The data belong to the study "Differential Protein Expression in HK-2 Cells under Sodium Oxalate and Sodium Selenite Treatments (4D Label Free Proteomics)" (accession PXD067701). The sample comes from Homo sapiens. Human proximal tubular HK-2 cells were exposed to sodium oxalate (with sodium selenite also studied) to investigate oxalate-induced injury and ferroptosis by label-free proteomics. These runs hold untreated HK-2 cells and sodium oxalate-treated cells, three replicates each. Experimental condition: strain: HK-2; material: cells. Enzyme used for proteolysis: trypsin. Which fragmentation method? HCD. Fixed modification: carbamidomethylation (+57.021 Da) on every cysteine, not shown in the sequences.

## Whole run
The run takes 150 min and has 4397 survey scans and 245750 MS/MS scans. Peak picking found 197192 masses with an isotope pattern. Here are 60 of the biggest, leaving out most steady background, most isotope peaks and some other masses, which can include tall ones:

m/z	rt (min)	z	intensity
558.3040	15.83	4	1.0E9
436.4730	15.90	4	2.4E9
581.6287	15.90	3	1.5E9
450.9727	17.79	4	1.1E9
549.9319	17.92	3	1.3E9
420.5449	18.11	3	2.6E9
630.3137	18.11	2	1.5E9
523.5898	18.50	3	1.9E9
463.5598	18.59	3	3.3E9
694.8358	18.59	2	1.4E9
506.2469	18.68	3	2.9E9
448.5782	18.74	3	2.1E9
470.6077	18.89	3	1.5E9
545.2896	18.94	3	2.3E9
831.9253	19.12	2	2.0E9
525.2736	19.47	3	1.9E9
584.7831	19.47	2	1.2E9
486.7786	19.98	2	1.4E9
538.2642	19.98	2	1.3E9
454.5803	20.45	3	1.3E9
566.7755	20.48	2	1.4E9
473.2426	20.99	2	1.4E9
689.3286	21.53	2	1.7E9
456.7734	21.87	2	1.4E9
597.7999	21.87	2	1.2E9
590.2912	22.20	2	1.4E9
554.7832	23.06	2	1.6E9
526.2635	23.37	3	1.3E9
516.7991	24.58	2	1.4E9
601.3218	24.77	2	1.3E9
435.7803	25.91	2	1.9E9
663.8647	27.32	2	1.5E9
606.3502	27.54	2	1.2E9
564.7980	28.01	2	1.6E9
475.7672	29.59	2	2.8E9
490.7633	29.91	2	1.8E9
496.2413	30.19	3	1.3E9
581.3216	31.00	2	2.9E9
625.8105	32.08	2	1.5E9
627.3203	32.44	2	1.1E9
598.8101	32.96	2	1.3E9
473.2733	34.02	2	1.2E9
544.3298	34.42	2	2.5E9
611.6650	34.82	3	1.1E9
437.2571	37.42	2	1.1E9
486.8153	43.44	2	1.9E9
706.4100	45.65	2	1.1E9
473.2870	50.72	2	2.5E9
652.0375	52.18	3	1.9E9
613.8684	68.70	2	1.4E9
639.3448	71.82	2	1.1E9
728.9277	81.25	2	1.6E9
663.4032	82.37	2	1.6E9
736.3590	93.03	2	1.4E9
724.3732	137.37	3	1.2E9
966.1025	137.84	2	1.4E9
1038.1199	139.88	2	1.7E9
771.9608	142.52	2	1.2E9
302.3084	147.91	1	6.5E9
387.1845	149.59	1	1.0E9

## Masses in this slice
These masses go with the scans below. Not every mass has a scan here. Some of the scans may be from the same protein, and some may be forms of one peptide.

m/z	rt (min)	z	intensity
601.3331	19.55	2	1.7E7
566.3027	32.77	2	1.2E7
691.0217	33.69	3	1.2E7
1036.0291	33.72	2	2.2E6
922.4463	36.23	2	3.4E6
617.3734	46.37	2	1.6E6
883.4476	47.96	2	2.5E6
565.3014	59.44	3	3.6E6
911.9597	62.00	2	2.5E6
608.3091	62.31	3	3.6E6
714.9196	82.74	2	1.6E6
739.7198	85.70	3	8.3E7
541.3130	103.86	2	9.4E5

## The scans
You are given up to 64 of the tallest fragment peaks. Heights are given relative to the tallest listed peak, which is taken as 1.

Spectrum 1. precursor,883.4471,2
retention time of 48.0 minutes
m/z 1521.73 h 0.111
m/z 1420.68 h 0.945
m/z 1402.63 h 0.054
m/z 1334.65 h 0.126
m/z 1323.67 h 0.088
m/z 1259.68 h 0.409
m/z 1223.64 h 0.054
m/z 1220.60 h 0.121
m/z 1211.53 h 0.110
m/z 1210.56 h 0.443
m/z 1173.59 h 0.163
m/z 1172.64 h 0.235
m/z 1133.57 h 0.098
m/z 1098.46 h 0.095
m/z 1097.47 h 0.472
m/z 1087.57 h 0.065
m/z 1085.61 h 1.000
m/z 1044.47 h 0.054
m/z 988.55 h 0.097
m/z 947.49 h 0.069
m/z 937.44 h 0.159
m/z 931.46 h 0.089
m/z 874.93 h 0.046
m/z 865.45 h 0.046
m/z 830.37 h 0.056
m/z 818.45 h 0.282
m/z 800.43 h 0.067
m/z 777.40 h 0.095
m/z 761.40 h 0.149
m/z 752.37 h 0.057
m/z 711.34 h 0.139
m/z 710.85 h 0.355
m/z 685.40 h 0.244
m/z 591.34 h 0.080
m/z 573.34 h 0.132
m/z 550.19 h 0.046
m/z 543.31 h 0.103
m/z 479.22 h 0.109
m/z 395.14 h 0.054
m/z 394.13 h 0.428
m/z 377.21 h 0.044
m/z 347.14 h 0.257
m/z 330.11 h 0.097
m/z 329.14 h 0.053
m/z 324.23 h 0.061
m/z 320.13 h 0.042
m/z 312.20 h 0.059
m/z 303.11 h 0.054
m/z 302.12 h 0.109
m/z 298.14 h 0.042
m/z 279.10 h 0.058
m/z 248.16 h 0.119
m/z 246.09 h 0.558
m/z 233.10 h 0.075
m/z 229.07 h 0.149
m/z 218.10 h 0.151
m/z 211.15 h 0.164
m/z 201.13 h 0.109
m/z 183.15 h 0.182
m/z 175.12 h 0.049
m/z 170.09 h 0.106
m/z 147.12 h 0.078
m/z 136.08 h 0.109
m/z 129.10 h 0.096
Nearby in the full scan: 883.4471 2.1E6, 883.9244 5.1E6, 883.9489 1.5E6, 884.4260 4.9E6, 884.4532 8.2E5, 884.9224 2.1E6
Annotated peaks: Imm-Y at 136.08, y(1) at 175.12, b(2) at 279.10, int TPL at 312.20, b(3) at 394.13, y(11)++ at 543.31, y(5) at 573.34, y(8)-H2O at 800.43, y(8) at 818.45, precursor-NH3++ at 874.93, y(10) at 988.55, y(11) at 1085.61, y(12) at 1172.64, y(13) at 1259.68
Best match: YDDISSPGLGSTPLTSR, 0.99

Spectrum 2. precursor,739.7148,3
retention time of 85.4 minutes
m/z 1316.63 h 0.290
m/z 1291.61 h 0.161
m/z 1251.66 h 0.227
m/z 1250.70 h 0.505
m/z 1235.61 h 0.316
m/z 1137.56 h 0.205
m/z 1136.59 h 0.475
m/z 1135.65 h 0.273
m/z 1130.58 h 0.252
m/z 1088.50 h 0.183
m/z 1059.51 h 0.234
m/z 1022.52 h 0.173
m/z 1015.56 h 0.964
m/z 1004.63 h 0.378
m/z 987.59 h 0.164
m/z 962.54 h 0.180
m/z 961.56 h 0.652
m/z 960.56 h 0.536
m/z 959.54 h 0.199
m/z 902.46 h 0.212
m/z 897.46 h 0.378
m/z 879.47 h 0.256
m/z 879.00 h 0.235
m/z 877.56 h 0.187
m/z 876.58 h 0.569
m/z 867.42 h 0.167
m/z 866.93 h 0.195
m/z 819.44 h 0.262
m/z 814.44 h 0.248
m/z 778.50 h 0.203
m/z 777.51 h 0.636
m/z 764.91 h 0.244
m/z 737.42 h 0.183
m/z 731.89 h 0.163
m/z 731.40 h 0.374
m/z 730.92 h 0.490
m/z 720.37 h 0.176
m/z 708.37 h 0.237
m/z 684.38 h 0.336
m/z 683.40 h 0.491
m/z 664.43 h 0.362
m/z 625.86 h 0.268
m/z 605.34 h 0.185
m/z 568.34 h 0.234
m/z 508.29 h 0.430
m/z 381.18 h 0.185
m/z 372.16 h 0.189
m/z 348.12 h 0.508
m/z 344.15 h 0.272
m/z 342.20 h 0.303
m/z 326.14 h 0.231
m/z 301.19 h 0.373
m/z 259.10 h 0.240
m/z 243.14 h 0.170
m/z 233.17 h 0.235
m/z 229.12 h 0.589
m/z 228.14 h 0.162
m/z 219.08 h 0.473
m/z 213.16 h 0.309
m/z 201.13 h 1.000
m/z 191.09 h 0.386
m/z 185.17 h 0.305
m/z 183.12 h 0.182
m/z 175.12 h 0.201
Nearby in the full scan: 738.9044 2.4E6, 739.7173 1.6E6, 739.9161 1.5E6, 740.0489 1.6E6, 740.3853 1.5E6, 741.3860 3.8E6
Annotated peaks: y(1) at 175.12, a(2) at 191.09, b(2) at 219.08, int IEV at 342.20, b(3) at 348.12, y(9)++ at 508.29, y(5) at 605.34, y(13)++ at 708.37, y(6) at 720.37, y(14)++ at 764.91, y(15)++ at 814.44, y(7) at 819.44, y(9) at 1015.56, y(10) at 1130.58
Best match: SMEIEVLVDADPVVDSSQKR, 0.99

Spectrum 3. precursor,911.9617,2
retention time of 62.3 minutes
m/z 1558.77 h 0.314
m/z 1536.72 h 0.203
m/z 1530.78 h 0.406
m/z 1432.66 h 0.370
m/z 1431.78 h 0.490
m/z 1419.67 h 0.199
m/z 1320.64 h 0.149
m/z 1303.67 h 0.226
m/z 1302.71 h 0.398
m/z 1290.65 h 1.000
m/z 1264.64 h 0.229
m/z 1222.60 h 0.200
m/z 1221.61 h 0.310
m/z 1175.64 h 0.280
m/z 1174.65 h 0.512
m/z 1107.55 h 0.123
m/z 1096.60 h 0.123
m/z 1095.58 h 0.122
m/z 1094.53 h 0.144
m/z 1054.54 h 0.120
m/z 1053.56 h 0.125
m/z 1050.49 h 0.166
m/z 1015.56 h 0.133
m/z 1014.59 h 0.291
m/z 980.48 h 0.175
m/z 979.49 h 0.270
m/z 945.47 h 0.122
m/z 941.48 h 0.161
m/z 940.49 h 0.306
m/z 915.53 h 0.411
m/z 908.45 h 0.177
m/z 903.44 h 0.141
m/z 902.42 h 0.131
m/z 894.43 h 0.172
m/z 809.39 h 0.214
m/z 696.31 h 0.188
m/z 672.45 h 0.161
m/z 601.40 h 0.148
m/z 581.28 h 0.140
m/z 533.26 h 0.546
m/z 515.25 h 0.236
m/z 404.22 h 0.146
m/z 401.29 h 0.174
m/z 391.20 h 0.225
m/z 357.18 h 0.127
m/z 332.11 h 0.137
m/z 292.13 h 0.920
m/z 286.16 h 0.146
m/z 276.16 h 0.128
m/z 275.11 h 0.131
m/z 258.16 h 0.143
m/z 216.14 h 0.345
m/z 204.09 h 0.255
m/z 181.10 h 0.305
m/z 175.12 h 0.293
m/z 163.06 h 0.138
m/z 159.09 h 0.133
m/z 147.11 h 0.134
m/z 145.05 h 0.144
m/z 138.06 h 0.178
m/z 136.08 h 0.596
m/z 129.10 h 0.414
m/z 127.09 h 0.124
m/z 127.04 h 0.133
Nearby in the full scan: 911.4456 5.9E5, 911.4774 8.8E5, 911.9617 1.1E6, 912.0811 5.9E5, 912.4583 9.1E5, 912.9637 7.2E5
Annotated peaks: y(1)-H2O at 129.10, y(1) at 147.11, Imm-W at 159.09, y(2) at 276.16, b(4) at 404.22, b(5)-H2O at 515.25, b(5) at 533.26, y(13)-NH3++ at 809.39, precursor-NH3++ at 903.44, y(7) at 979.49, y(8) at 1094.53, y(10) at 1290.65, y(11) at 1419.67, y(12)-NH3 at 1530.78
Best match: STSKEPVDFEQWIEK, 0.90
Probably co-isolated: YQVEQCVNEASIIIR (2+), giving y(1) at 175.12, b(2) at 292.13, b(3) at 391.20, y(3) at 401.29, y(6) at 672.45, y(8) at 915.53, y(9) at 1014.59

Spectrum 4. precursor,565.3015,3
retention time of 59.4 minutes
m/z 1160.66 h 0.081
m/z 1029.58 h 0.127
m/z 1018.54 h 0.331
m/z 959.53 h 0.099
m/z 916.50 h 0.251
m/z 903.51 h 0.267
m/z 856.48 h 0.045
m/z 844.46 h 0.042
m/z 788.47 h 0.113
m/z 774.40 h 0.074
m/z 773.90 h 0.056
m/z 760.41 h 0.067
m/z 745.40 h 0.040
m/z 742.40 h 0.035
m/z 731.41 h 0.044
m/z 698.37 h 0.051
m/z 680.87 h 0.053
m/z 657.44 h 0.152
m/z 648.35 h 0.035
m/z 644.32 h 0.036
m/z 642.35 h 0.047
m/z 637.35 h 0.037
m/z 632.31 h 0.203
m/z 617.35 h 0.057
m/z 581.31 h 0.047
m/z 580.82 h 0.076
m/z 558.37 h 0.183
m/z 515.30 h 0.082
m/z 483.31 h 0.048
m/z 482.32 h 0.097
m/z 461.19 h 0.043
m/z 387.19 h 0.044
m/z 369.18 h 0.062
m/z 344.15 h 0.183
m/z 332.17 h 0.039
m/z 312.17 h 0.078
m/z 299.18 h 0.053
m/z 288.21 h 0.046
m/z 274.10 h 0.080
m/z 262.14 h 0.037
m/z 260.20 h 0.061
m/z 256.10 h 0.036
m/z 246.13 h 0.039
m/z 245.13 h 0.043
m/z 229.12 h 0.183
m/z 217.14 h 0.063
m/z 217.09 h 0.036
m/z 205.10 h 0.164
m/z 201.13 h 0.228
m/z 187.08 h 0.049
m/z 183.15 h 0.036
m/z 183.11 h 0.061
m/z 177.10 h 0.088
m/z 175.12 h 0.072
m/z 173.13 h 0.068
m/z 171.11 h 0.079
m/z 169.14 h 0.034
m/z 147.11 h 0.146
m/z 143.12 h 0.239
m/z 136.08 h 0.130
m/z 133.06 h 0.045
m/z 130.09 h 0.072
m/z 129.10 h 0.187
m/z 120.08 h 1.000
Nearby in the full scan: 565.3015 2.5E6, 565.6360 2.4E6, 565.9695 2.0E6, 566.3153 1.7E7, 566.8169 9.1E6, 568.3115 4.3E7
Annotated peaks: Imm-F at 120.08, y(1)-H2O at 129.10, y(1)-NH3 at 130.09, y(1) at 147.11, a(2) at 177.10, b(2) at 205.10, int GES-H2O at 256.10, y(2) at 262.14, int GES at 274.10, int SIM at 332.17, int GESI at 387.19, y(9)++ at 515.30, y(10)++ at 580.82, y(5) at 632.31, y(11)++ at 637.35, y(12)++ at 680.87, y(6)-H2O at 742.40, y(13)++ at 745.40, y(6) at 760.41, y(14)++ at 773.90, b(14)++ at 774.40, y(8) at 916.50, y(9) at 1029.58
Best match: FGESIMIGVKPCIDK, 0.99

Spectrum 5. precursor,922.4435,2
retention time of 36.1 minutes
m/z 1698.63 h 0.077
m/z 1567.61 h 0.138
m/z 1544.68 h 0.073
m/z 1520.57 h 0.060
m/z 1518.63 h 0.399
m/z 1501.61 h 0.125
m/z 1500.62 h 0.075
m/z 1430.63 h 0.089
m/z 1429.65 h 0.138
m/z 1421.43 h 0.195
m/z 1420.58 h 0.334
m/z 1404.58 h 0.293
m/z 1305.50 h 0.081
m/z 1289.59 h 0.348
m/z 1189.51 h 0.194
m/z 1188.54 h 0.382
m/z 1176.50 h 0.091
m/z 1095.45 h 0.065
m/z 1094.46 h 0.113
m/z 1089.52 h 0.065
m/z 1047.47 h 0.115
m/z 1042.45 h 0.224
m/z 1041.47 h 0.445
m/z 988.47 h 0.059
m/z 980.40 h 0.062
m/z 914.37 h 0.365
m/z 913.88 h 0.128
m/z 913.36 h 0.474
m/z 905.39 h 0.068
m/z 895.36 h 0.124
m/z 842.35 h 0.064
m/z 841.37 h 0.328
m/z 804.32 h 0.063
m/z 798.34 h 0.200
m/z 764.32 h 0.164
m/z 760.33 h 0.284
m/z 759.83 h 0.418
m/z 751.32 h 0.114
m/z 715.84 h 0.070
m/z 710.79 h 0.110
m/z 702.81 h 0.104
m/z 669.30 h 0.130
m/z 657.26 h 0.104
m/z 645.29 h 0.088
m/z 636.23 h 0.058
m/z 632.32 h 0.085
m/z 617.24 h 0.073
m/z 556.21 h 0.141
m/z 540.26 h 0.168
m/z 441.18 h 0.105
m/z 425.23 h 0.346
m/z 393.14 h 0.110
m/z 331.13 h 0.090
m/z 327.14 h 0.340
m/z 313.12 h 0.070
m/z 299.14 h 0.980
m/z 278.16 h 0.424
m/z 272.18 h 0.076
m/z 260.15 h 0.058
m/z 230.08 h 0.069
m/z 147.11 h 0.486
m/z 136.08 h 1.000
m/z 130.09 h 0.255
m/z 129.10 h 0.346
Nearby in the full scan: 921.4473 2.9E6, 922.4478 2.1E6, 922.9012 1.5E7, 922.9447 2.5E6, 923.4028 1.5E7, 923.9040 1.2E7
Annotated peaks: y(9) at 988.47, y(10) at 1089.52, y(13) at 1429.65, y(14) at 1544.68
Best match: WLDPNETNEIANANSR, 0.75

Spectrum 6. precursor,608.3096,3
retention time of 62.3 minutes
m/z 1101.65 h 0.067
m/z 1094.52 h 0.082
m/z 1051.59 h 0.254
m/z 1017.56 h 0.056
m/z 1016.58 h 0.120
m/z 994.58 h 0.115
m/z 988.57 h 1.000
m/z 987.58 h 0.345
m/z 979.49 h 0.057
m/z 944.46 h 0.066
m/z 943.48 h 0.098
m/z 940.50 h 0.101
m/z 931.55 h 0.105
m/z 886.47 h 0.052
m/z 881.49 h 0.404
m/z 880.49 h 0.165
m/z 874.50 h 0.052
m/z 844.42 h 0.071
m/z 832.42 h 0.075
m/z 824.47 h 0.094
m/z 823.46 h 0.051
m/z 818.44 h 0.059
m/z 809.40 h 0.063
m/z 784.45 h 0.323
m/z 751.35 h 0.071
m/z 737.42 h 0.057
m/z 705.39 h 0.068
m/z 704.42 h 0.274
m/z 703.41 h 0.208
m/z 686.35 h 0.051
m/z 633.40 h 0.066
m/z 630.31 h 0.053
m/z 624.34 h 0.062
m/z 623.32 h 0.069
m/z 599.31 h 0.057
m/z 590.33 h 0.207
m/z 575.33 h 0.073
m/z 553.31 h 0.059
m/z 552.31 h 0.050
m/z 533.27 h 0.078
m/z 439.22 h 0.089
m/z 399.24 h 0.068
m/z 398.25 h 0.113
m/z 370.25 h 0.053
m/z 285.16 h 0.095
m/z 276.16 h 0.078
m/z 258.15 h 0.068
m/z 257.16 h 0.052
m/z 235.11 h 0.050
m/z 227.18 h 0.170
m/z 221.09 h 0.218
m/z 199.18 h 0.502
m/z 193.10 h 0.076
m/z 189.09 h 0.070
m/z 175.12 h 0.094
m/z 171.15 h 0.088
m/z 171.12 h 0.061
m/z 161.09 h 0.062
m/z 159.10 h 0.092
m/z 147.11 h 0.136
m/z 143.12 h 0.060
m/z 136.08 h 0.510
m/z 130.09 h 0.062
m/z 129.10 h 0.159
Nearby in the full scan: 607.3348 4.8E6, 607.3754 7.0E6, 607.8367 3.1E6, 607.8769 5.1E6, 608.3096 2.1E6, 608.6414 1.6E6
Same neutral mass as scan 3, at another charge and at about the same time. Recurring here: scan 3's y(1), y(2), y(7) and y(8).
Annotated peaks: y(1)-H2O at 129.10, y(1)-NH3 at 130.09, y(1) at 147.11, a(2) at 161.09, b(2) at 189.09, y(2)-H2O at 258.15, y(2) at 276.16, y(4) at 575.33, b(6) at 630.31, y(5)-NH3 at 686.35, y(13)-NH3++ at 809.40, y(6) at 832.42, b(8) at 844.42, y(7) at 979.49, y(8) at 1094.52
Best match: STSKEPVDFEQWIEK, 0.90

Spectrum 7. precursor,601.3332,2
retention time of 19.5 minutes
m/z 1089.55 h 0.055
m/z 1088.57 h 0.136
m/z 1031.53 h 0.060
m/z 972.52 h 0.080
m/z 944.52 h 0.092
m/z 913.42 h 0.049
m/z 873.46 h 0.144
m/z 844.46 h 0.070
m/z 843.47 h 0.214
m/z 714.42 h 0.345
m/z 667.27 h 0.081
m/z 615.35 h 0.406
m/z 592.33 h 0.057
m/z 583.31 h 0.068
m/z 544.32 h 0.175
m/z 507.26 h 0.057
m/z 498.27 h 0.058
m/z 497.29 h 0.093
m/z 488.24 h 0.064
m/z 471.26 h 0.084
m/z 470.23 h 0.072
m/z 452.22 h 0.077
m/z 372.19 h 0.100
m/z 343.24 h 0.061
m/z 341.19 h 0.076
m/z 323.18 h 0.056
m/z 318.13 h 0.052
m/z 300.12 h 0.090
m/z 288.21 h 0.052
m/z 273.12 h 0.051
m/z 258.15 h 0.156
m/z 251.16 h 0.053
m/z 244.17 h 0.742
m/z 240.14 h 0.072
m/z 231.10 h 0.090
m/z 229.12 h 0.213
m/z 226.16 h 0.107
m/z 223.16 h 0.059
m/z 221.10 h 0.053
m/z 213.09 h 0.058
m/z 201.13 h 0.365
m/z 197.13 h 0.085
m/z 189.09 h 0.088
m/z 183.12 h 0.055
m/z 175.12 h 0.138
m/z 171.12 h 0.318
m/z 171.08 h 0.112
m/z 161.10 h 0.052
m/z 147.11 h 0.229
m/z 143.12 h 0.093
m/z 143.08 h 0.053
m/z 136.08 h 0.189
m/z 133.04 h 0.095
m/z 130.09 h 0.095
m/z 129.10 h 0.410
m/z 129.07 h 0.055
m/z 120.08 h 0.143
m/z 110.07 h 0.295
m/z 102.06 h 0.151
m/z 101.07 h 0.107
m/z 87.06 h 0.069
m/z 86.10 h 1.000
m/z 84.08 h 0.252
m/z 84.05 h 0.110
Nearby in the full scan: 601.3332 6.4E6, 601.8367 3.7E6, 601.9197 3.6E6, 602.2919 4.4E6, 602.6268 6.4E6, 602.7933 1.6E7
Annotated peaks: Imm-E-H2O at 84.05, Imm-K-NH3 at 84.08, Imm-L/I at 86.10, Imm-N at 87.06, Imm-E at 102.06, y(1)-H2O at 129.10, y(1)-NH3 at 130.09, a(2) at 143.12, y(1) at 147.11, int ST-CO at 161.10, int ST-H2O at 171.08, b(2) at 171.12, int ST at 189.09, int VP at 197.13, int EV-CO at 201.13, int TE-H2O at 213.09, int EV at 229.12, int TE at 231.10, b(3)-H2O at 240.14, y(2) at 244.17, b(3) at 258.15, int STE-H2O at 300.12, int STE at 318.13, b(4)-H2O at 341.19, y(3) at 343.24, b(5)-H2O at 470.23, b(5) at 488.24, y(5) at 544.32, precursor-H2O++ at 592.33, y(6) at 615.35, y(7) at 714.42, y(8) at 843.47, y(9) at 944.52, y(11) at 1088.57
Best match: LGSTEVASNVPK, 0.99

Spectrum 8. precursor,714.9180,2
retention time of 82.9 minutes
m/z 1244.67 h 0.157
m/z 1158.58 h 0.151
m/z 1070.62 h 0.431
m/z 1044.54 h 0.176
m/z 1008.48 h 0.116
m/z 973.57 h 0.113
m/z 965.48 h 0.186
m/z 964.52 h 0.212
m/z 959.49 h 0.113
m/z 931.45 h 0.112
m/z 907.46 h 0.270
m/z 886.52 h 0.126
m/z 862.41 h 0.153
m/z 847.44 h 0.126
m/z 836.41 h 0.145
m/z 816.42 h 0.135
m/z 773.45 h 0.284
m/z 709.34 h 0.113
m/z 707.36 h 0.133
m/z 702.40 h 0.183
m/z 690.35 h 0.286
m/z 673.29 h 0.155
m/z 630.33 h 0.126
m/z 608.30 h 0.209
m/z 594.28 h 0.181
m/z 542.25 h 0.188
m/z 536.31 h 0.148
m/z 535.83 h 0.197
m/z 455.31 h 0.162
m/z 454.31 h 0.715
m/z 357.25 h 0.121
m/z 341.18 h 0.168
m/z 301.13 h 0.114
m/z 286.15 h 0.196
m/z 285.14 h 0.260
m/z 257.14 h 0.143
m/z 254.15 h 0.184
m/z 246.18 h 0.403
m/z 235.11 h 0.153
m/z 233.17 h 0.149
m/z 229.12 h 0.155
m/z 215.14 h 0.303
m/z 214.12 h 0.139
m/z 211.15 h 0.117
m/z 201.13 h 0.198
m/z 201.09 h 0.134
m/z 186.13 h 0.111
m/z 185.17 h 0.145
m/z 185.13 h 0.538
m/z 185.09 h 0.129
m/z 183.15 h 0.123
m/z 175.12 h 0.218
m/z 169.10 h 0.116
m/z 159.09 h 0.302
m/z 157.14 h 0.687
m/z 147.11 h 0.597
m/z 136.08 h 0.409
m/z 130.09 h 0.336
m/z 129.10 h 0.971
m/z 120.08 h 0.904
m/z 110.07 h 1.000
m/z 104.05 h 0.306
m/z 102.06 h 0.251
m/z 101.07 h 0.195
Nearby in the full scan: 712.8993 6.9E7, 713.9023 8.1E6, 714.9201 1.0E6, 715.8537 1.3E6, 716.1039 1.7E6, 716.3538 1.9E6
Annotated peaks: Imm-F at 120.08, y(1)-H2O at 129.10, y(1)-NH3 at 130.09, y(1) at 147.11, a(2) at 157.14, b(2) at 185.13, b(3)-H2O at 254.15, b(4)-H2O at 341.18, y(3) at 357.25, y(7) at 773.45, y(8) at 886.52, y(9) at 973.57, y(10) at 1070.62, y(12) at 1244.67
Best match: ALSSPSLAFTPPIK, 0.99

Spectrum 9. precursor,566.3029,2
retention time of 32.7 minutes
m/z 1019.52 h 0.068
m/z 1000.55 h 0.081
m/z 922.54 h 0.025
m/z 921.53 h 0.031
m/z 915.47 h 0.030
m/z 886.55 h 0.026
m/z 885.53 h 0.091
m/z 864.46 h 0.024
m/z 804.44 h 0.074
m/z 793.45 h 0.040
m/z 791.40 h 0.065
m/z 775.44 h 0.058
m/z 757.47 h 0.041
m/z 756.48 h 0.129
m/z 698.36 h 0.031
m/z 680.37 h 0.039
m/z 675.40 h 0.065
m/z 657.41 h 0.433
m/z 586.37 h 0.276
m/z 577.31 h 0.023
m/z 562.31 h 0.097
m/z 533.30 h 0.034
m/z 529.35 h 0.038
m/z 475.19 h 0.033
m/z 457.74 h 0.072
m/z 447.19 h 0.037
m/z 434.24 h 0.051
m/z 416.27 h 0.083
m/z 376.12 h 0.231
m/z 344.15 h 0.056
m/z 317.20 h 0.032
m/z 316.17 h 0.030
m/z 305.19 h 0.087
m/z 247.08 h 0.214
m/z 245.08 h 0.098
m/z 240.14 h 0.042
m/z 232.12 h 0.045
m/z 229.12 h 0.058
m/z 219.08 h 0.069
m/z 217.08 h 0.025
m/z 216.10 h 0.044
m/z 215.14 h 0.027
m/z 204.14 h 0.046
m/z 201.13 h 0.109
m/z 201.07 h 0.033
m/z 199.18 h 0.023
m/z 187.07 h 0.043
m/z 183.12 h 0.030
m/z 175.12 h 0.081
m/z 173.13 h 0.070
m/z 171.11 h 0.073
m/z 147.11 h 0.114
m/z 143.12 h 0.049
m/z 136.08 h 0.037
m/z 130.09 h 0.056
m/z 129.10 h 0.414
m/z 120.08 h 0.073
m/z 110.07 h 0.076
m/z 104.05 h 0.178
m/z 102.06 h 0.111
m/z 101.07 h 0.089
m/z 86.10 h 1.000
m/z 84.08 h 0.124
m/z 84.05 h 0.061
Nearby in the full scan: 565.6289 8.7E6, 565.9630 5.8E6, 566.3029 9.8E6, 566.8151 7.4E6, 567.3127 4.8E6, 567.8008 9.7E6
Annotated peaks: Imm-E-H2O at 84.05, Imm-L/I at 86.10, Imm-E at 102.06, Imm-M at 104.05, int VA-CO at 143.12, int VA at 171.11, y(1) at 175.12, int EV-CO at 201.13, a(2) at 219.08, int EV at 229.12, b(2) at 247.08, y(3) at 317.20, int DEV at 344.15, b(3) at 376.12, b(4) at 475.19, y(5) at 529.35, y(6) at 586.37, y(7) at 657.41, y(8) at 756.48, y(9) at 885.53, y(10) at 1000.55
Best match: MDEVAGIVAAR, 0.99

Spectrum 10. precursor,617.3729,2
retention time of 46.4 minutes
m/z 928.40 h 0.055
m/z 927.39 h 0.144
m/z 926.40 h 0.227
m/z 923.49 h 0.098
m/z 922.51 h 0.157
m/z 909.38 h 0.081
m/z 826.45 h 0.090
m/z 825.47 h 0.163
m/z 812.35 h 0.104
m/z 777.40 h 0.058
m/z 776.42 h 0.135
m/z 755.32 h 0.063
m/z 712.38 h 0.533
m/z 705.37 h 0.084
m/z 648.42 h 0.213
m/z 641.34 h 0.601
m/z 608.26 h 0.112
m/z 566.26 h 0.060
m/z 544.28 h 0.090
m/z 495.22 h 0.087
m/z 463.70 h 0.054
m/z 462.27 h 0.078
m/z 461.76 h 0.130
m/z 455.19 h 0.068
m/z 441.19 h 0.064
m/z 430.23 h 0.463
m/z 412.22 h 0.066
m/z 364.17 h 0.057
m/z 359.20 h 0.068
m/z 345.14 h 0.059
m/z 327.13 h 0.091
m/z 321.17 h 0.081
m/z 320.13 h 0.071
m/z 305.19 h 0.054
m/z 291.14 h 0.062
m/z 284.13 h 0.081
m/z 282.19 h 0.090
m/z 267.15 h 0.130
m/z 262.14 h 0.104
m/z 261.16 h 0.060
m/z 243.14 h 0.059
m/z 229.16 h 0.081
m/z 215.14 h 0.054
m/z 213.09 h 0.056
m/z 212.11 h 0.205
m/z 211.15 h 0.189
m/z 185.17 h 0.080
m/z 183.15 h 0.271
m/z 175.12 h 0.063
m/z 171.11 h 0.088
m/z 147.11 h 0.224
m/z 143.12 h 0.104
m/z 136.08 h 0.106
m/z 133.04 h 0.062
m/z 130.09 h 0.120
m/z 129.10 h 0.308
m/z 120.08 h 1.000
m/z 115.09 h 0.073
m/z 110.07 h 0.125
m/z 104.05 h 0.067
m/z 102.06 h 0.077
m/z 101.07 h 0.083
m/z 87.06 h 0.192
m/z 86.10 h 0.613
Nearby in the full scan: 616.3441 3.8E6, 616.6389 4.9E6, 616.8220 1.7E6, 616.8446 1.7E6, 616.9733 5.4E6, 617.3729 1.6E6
Annotated peaks: Imm-L/I at 86.10, y(1)-H2O at 129.10, y(1)-NH3 at 130.09, a(2) at 143.12, y(1) at 147.11, b(2) at 171.11, y(6) at 648.42
Best match: GIAGSSLPPPPIK, 0.30

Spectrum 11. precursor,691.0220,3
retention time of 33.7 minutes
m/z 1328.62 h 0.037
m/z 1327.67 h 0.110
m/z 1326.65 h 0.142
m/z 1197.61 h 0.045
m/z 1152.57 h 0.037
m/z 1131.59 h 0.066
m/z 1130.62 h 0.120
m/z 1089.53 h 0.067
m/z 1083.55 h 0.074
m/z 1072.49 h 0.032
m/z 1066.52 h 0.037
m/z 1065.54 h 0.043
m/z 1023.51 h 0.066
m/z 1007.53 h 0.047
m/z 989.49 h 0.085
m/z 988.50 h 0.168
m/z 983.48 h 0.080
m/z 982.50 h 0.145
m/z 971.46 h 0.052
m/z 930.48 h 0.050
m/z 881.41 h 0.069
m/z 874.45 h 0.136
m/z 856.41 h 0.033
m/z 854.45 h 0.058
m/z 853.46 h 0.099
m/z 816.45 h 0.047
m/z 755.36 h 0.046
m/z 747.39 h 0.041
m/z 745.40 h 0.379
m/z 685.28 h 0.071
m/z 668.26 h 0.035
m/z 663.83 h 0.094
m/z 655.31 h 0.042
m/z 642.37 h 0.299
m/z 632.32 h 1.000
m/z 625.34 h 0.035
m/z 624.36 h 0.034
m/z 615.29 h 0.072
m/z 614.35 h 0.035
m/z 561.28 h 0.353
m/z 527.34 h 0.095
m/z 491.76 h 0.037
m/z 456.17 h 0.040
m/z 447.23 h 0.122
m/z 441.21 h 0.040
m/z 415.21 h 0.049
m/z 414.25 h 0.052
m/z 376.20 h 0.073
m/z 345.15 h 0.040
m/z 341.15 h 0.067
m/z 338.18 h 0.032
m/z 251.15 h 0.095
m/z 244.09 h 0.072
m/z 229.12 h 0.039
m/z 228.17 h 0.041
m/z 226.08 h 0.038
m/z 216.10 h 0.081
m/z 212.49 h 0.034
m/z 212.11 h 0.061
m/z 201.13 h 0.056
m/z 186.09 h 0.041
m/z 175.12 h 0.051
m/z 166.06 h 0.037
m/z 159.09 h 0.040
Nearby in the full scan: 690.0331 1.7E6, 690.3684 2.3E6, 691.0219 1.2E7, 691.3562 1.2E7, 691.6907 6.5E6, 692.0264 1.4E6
Annotated peaks: Imm-W at 159.09, y(1) at 175.12, int AN at 186.09, int LD-CO at 201.13, int PN at 212.11, int TN at 216.10, int NE-H2O at 226.08, b(2) at 228.17, int LD at 229.12, int NE at 244.09, int PNE at 341.15, int NET at 345.15, y(3) at 376.20, b(3) at 414.25, y(4) at 447.23, b(8)++ at 491.76, b(4) at 527.34, y(5) at 561.28, y(6)-NH3 at 615.29, b(5)-H2O at 624.36, b(5)-NH3 at 625.34, y(6) at 632.32, b(5) at 642.37, b(11)-NH3++ at 655.31, b(11)++ at 663.83, y(7) at 745.40, b(7) at 853.46, y(8) at 874.45, y(9)-NH3 at 971.46, y(9) at 988.50, b(9)-NH3 at 1066.52, b(9) at 1083.55, y(10) at 1089.53, b(10) at 1197.61, b(11) at 1326.65
Best match: KVWLDPNETNEIANANSR, 0.99

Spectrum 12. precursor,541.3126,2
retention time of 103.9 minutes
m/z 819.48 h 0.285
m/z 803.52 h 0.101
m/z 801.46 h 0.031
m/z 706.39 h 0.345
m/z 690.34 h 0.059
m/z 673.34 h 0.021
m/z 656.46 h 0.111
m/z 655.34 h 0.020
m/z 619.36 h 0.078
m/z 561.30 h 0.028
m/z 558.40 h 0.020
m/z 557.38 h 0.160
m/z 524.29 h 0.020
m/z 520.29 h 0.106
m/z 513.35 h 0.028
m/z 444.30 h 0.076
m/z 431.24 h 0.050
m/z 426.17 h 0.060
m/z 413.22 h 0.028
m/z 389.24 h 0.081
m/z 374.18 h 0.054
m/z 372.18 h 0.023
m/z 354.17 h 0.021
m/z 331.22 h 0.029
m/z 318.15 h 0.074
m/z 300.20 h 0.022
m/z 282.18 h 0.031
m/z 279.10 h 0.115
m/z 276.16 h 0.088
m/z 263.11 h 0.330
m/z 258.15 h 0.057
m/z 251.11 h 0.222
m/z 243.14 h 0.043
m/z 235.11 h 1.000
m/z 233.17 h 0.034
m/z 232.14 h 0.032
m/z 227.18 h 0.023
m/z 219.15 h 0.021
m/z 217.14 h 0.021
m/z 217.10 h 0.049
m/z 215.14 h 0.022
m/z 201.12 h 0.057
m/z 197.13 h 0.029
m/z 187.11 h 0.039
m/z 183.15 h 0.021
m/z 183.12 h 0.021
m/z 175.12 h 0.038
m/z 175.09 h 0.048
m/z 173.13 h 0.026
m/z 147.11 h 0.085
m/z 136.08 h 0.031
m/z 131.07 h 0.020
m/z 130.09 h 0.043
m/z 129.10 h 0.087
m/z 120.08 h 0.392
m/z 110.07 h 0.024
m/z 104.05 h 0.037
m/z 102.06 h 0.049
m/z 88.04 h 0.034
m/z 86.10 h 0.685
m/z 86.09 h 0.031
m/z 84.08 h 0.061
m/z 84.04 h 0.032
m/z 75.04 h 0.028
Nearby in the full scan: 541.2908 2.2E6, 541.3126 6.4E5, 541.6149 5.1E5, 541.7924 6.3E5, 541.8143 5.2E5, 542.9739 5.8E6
Annotated peaks: Imm-L/I at 86.10, a(1) at 88.04, Imm-F at 120.08, Imm-Y at 136.08, y(1) at 175.12, y(2) at 232.14, a(2) at 251.11, b(2) at 279.10, y(3) at 331.22, b(3) at 426.17, y(4) at 444.30, y(5) at 557.38, y(7) at 803.52
Best match: DYFVLLVGR, 0.95

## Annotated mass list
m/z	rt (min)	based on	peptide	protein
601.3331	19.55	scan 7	LGSTEVASNVPK	YTHDF2
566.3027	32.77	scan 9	MDEVAGIVAAR	ACOT7
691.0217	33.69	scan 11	KVWLDPNETNEIANANSR	RPL19
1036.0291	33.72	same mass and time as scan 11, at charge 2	KVWLDPNETNEIANANSR	RPL19
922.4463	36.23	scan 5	WLDPNETNEIANANSR (uncertain)	RPL19, if the peptide is right
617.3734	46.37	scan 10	GIAGSSLPPPPIK (only a guess)	YTHDF2, if the peptide is right
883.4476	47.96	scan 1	YDDISSPGLGSTPLTSR	NUP35
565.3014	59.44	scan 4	FGESIMIGVKPCIDK	NUP35
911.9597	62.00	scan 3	STSKEPVDFEQWIEK	IFT25
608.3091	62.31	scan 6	STSKEPVDFEQWIEK	IFT25
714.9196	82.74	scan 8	ALSSPSLAFTPPIK	NUP35
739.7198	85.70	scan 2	SMEIEVLVDADPVVDSSQKR	ACOT7
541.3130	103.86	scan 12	DYFVLLVGR	MFSD5

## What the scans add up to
- Scans 1, 4 and 8: 3 peptides of Nucleoporin NUP35 (NUP35, Q8NFH5). These scans cover residues 95-111, 232-246 and 256-269 of its 326 residues.
- Scans 2 and 9: 2 peptides of Cytosolic acyl coenzyme A thioester hydrolase (ACOT7, O00154). These scans cover residues 254-264 and 303-322 of its 380 residues.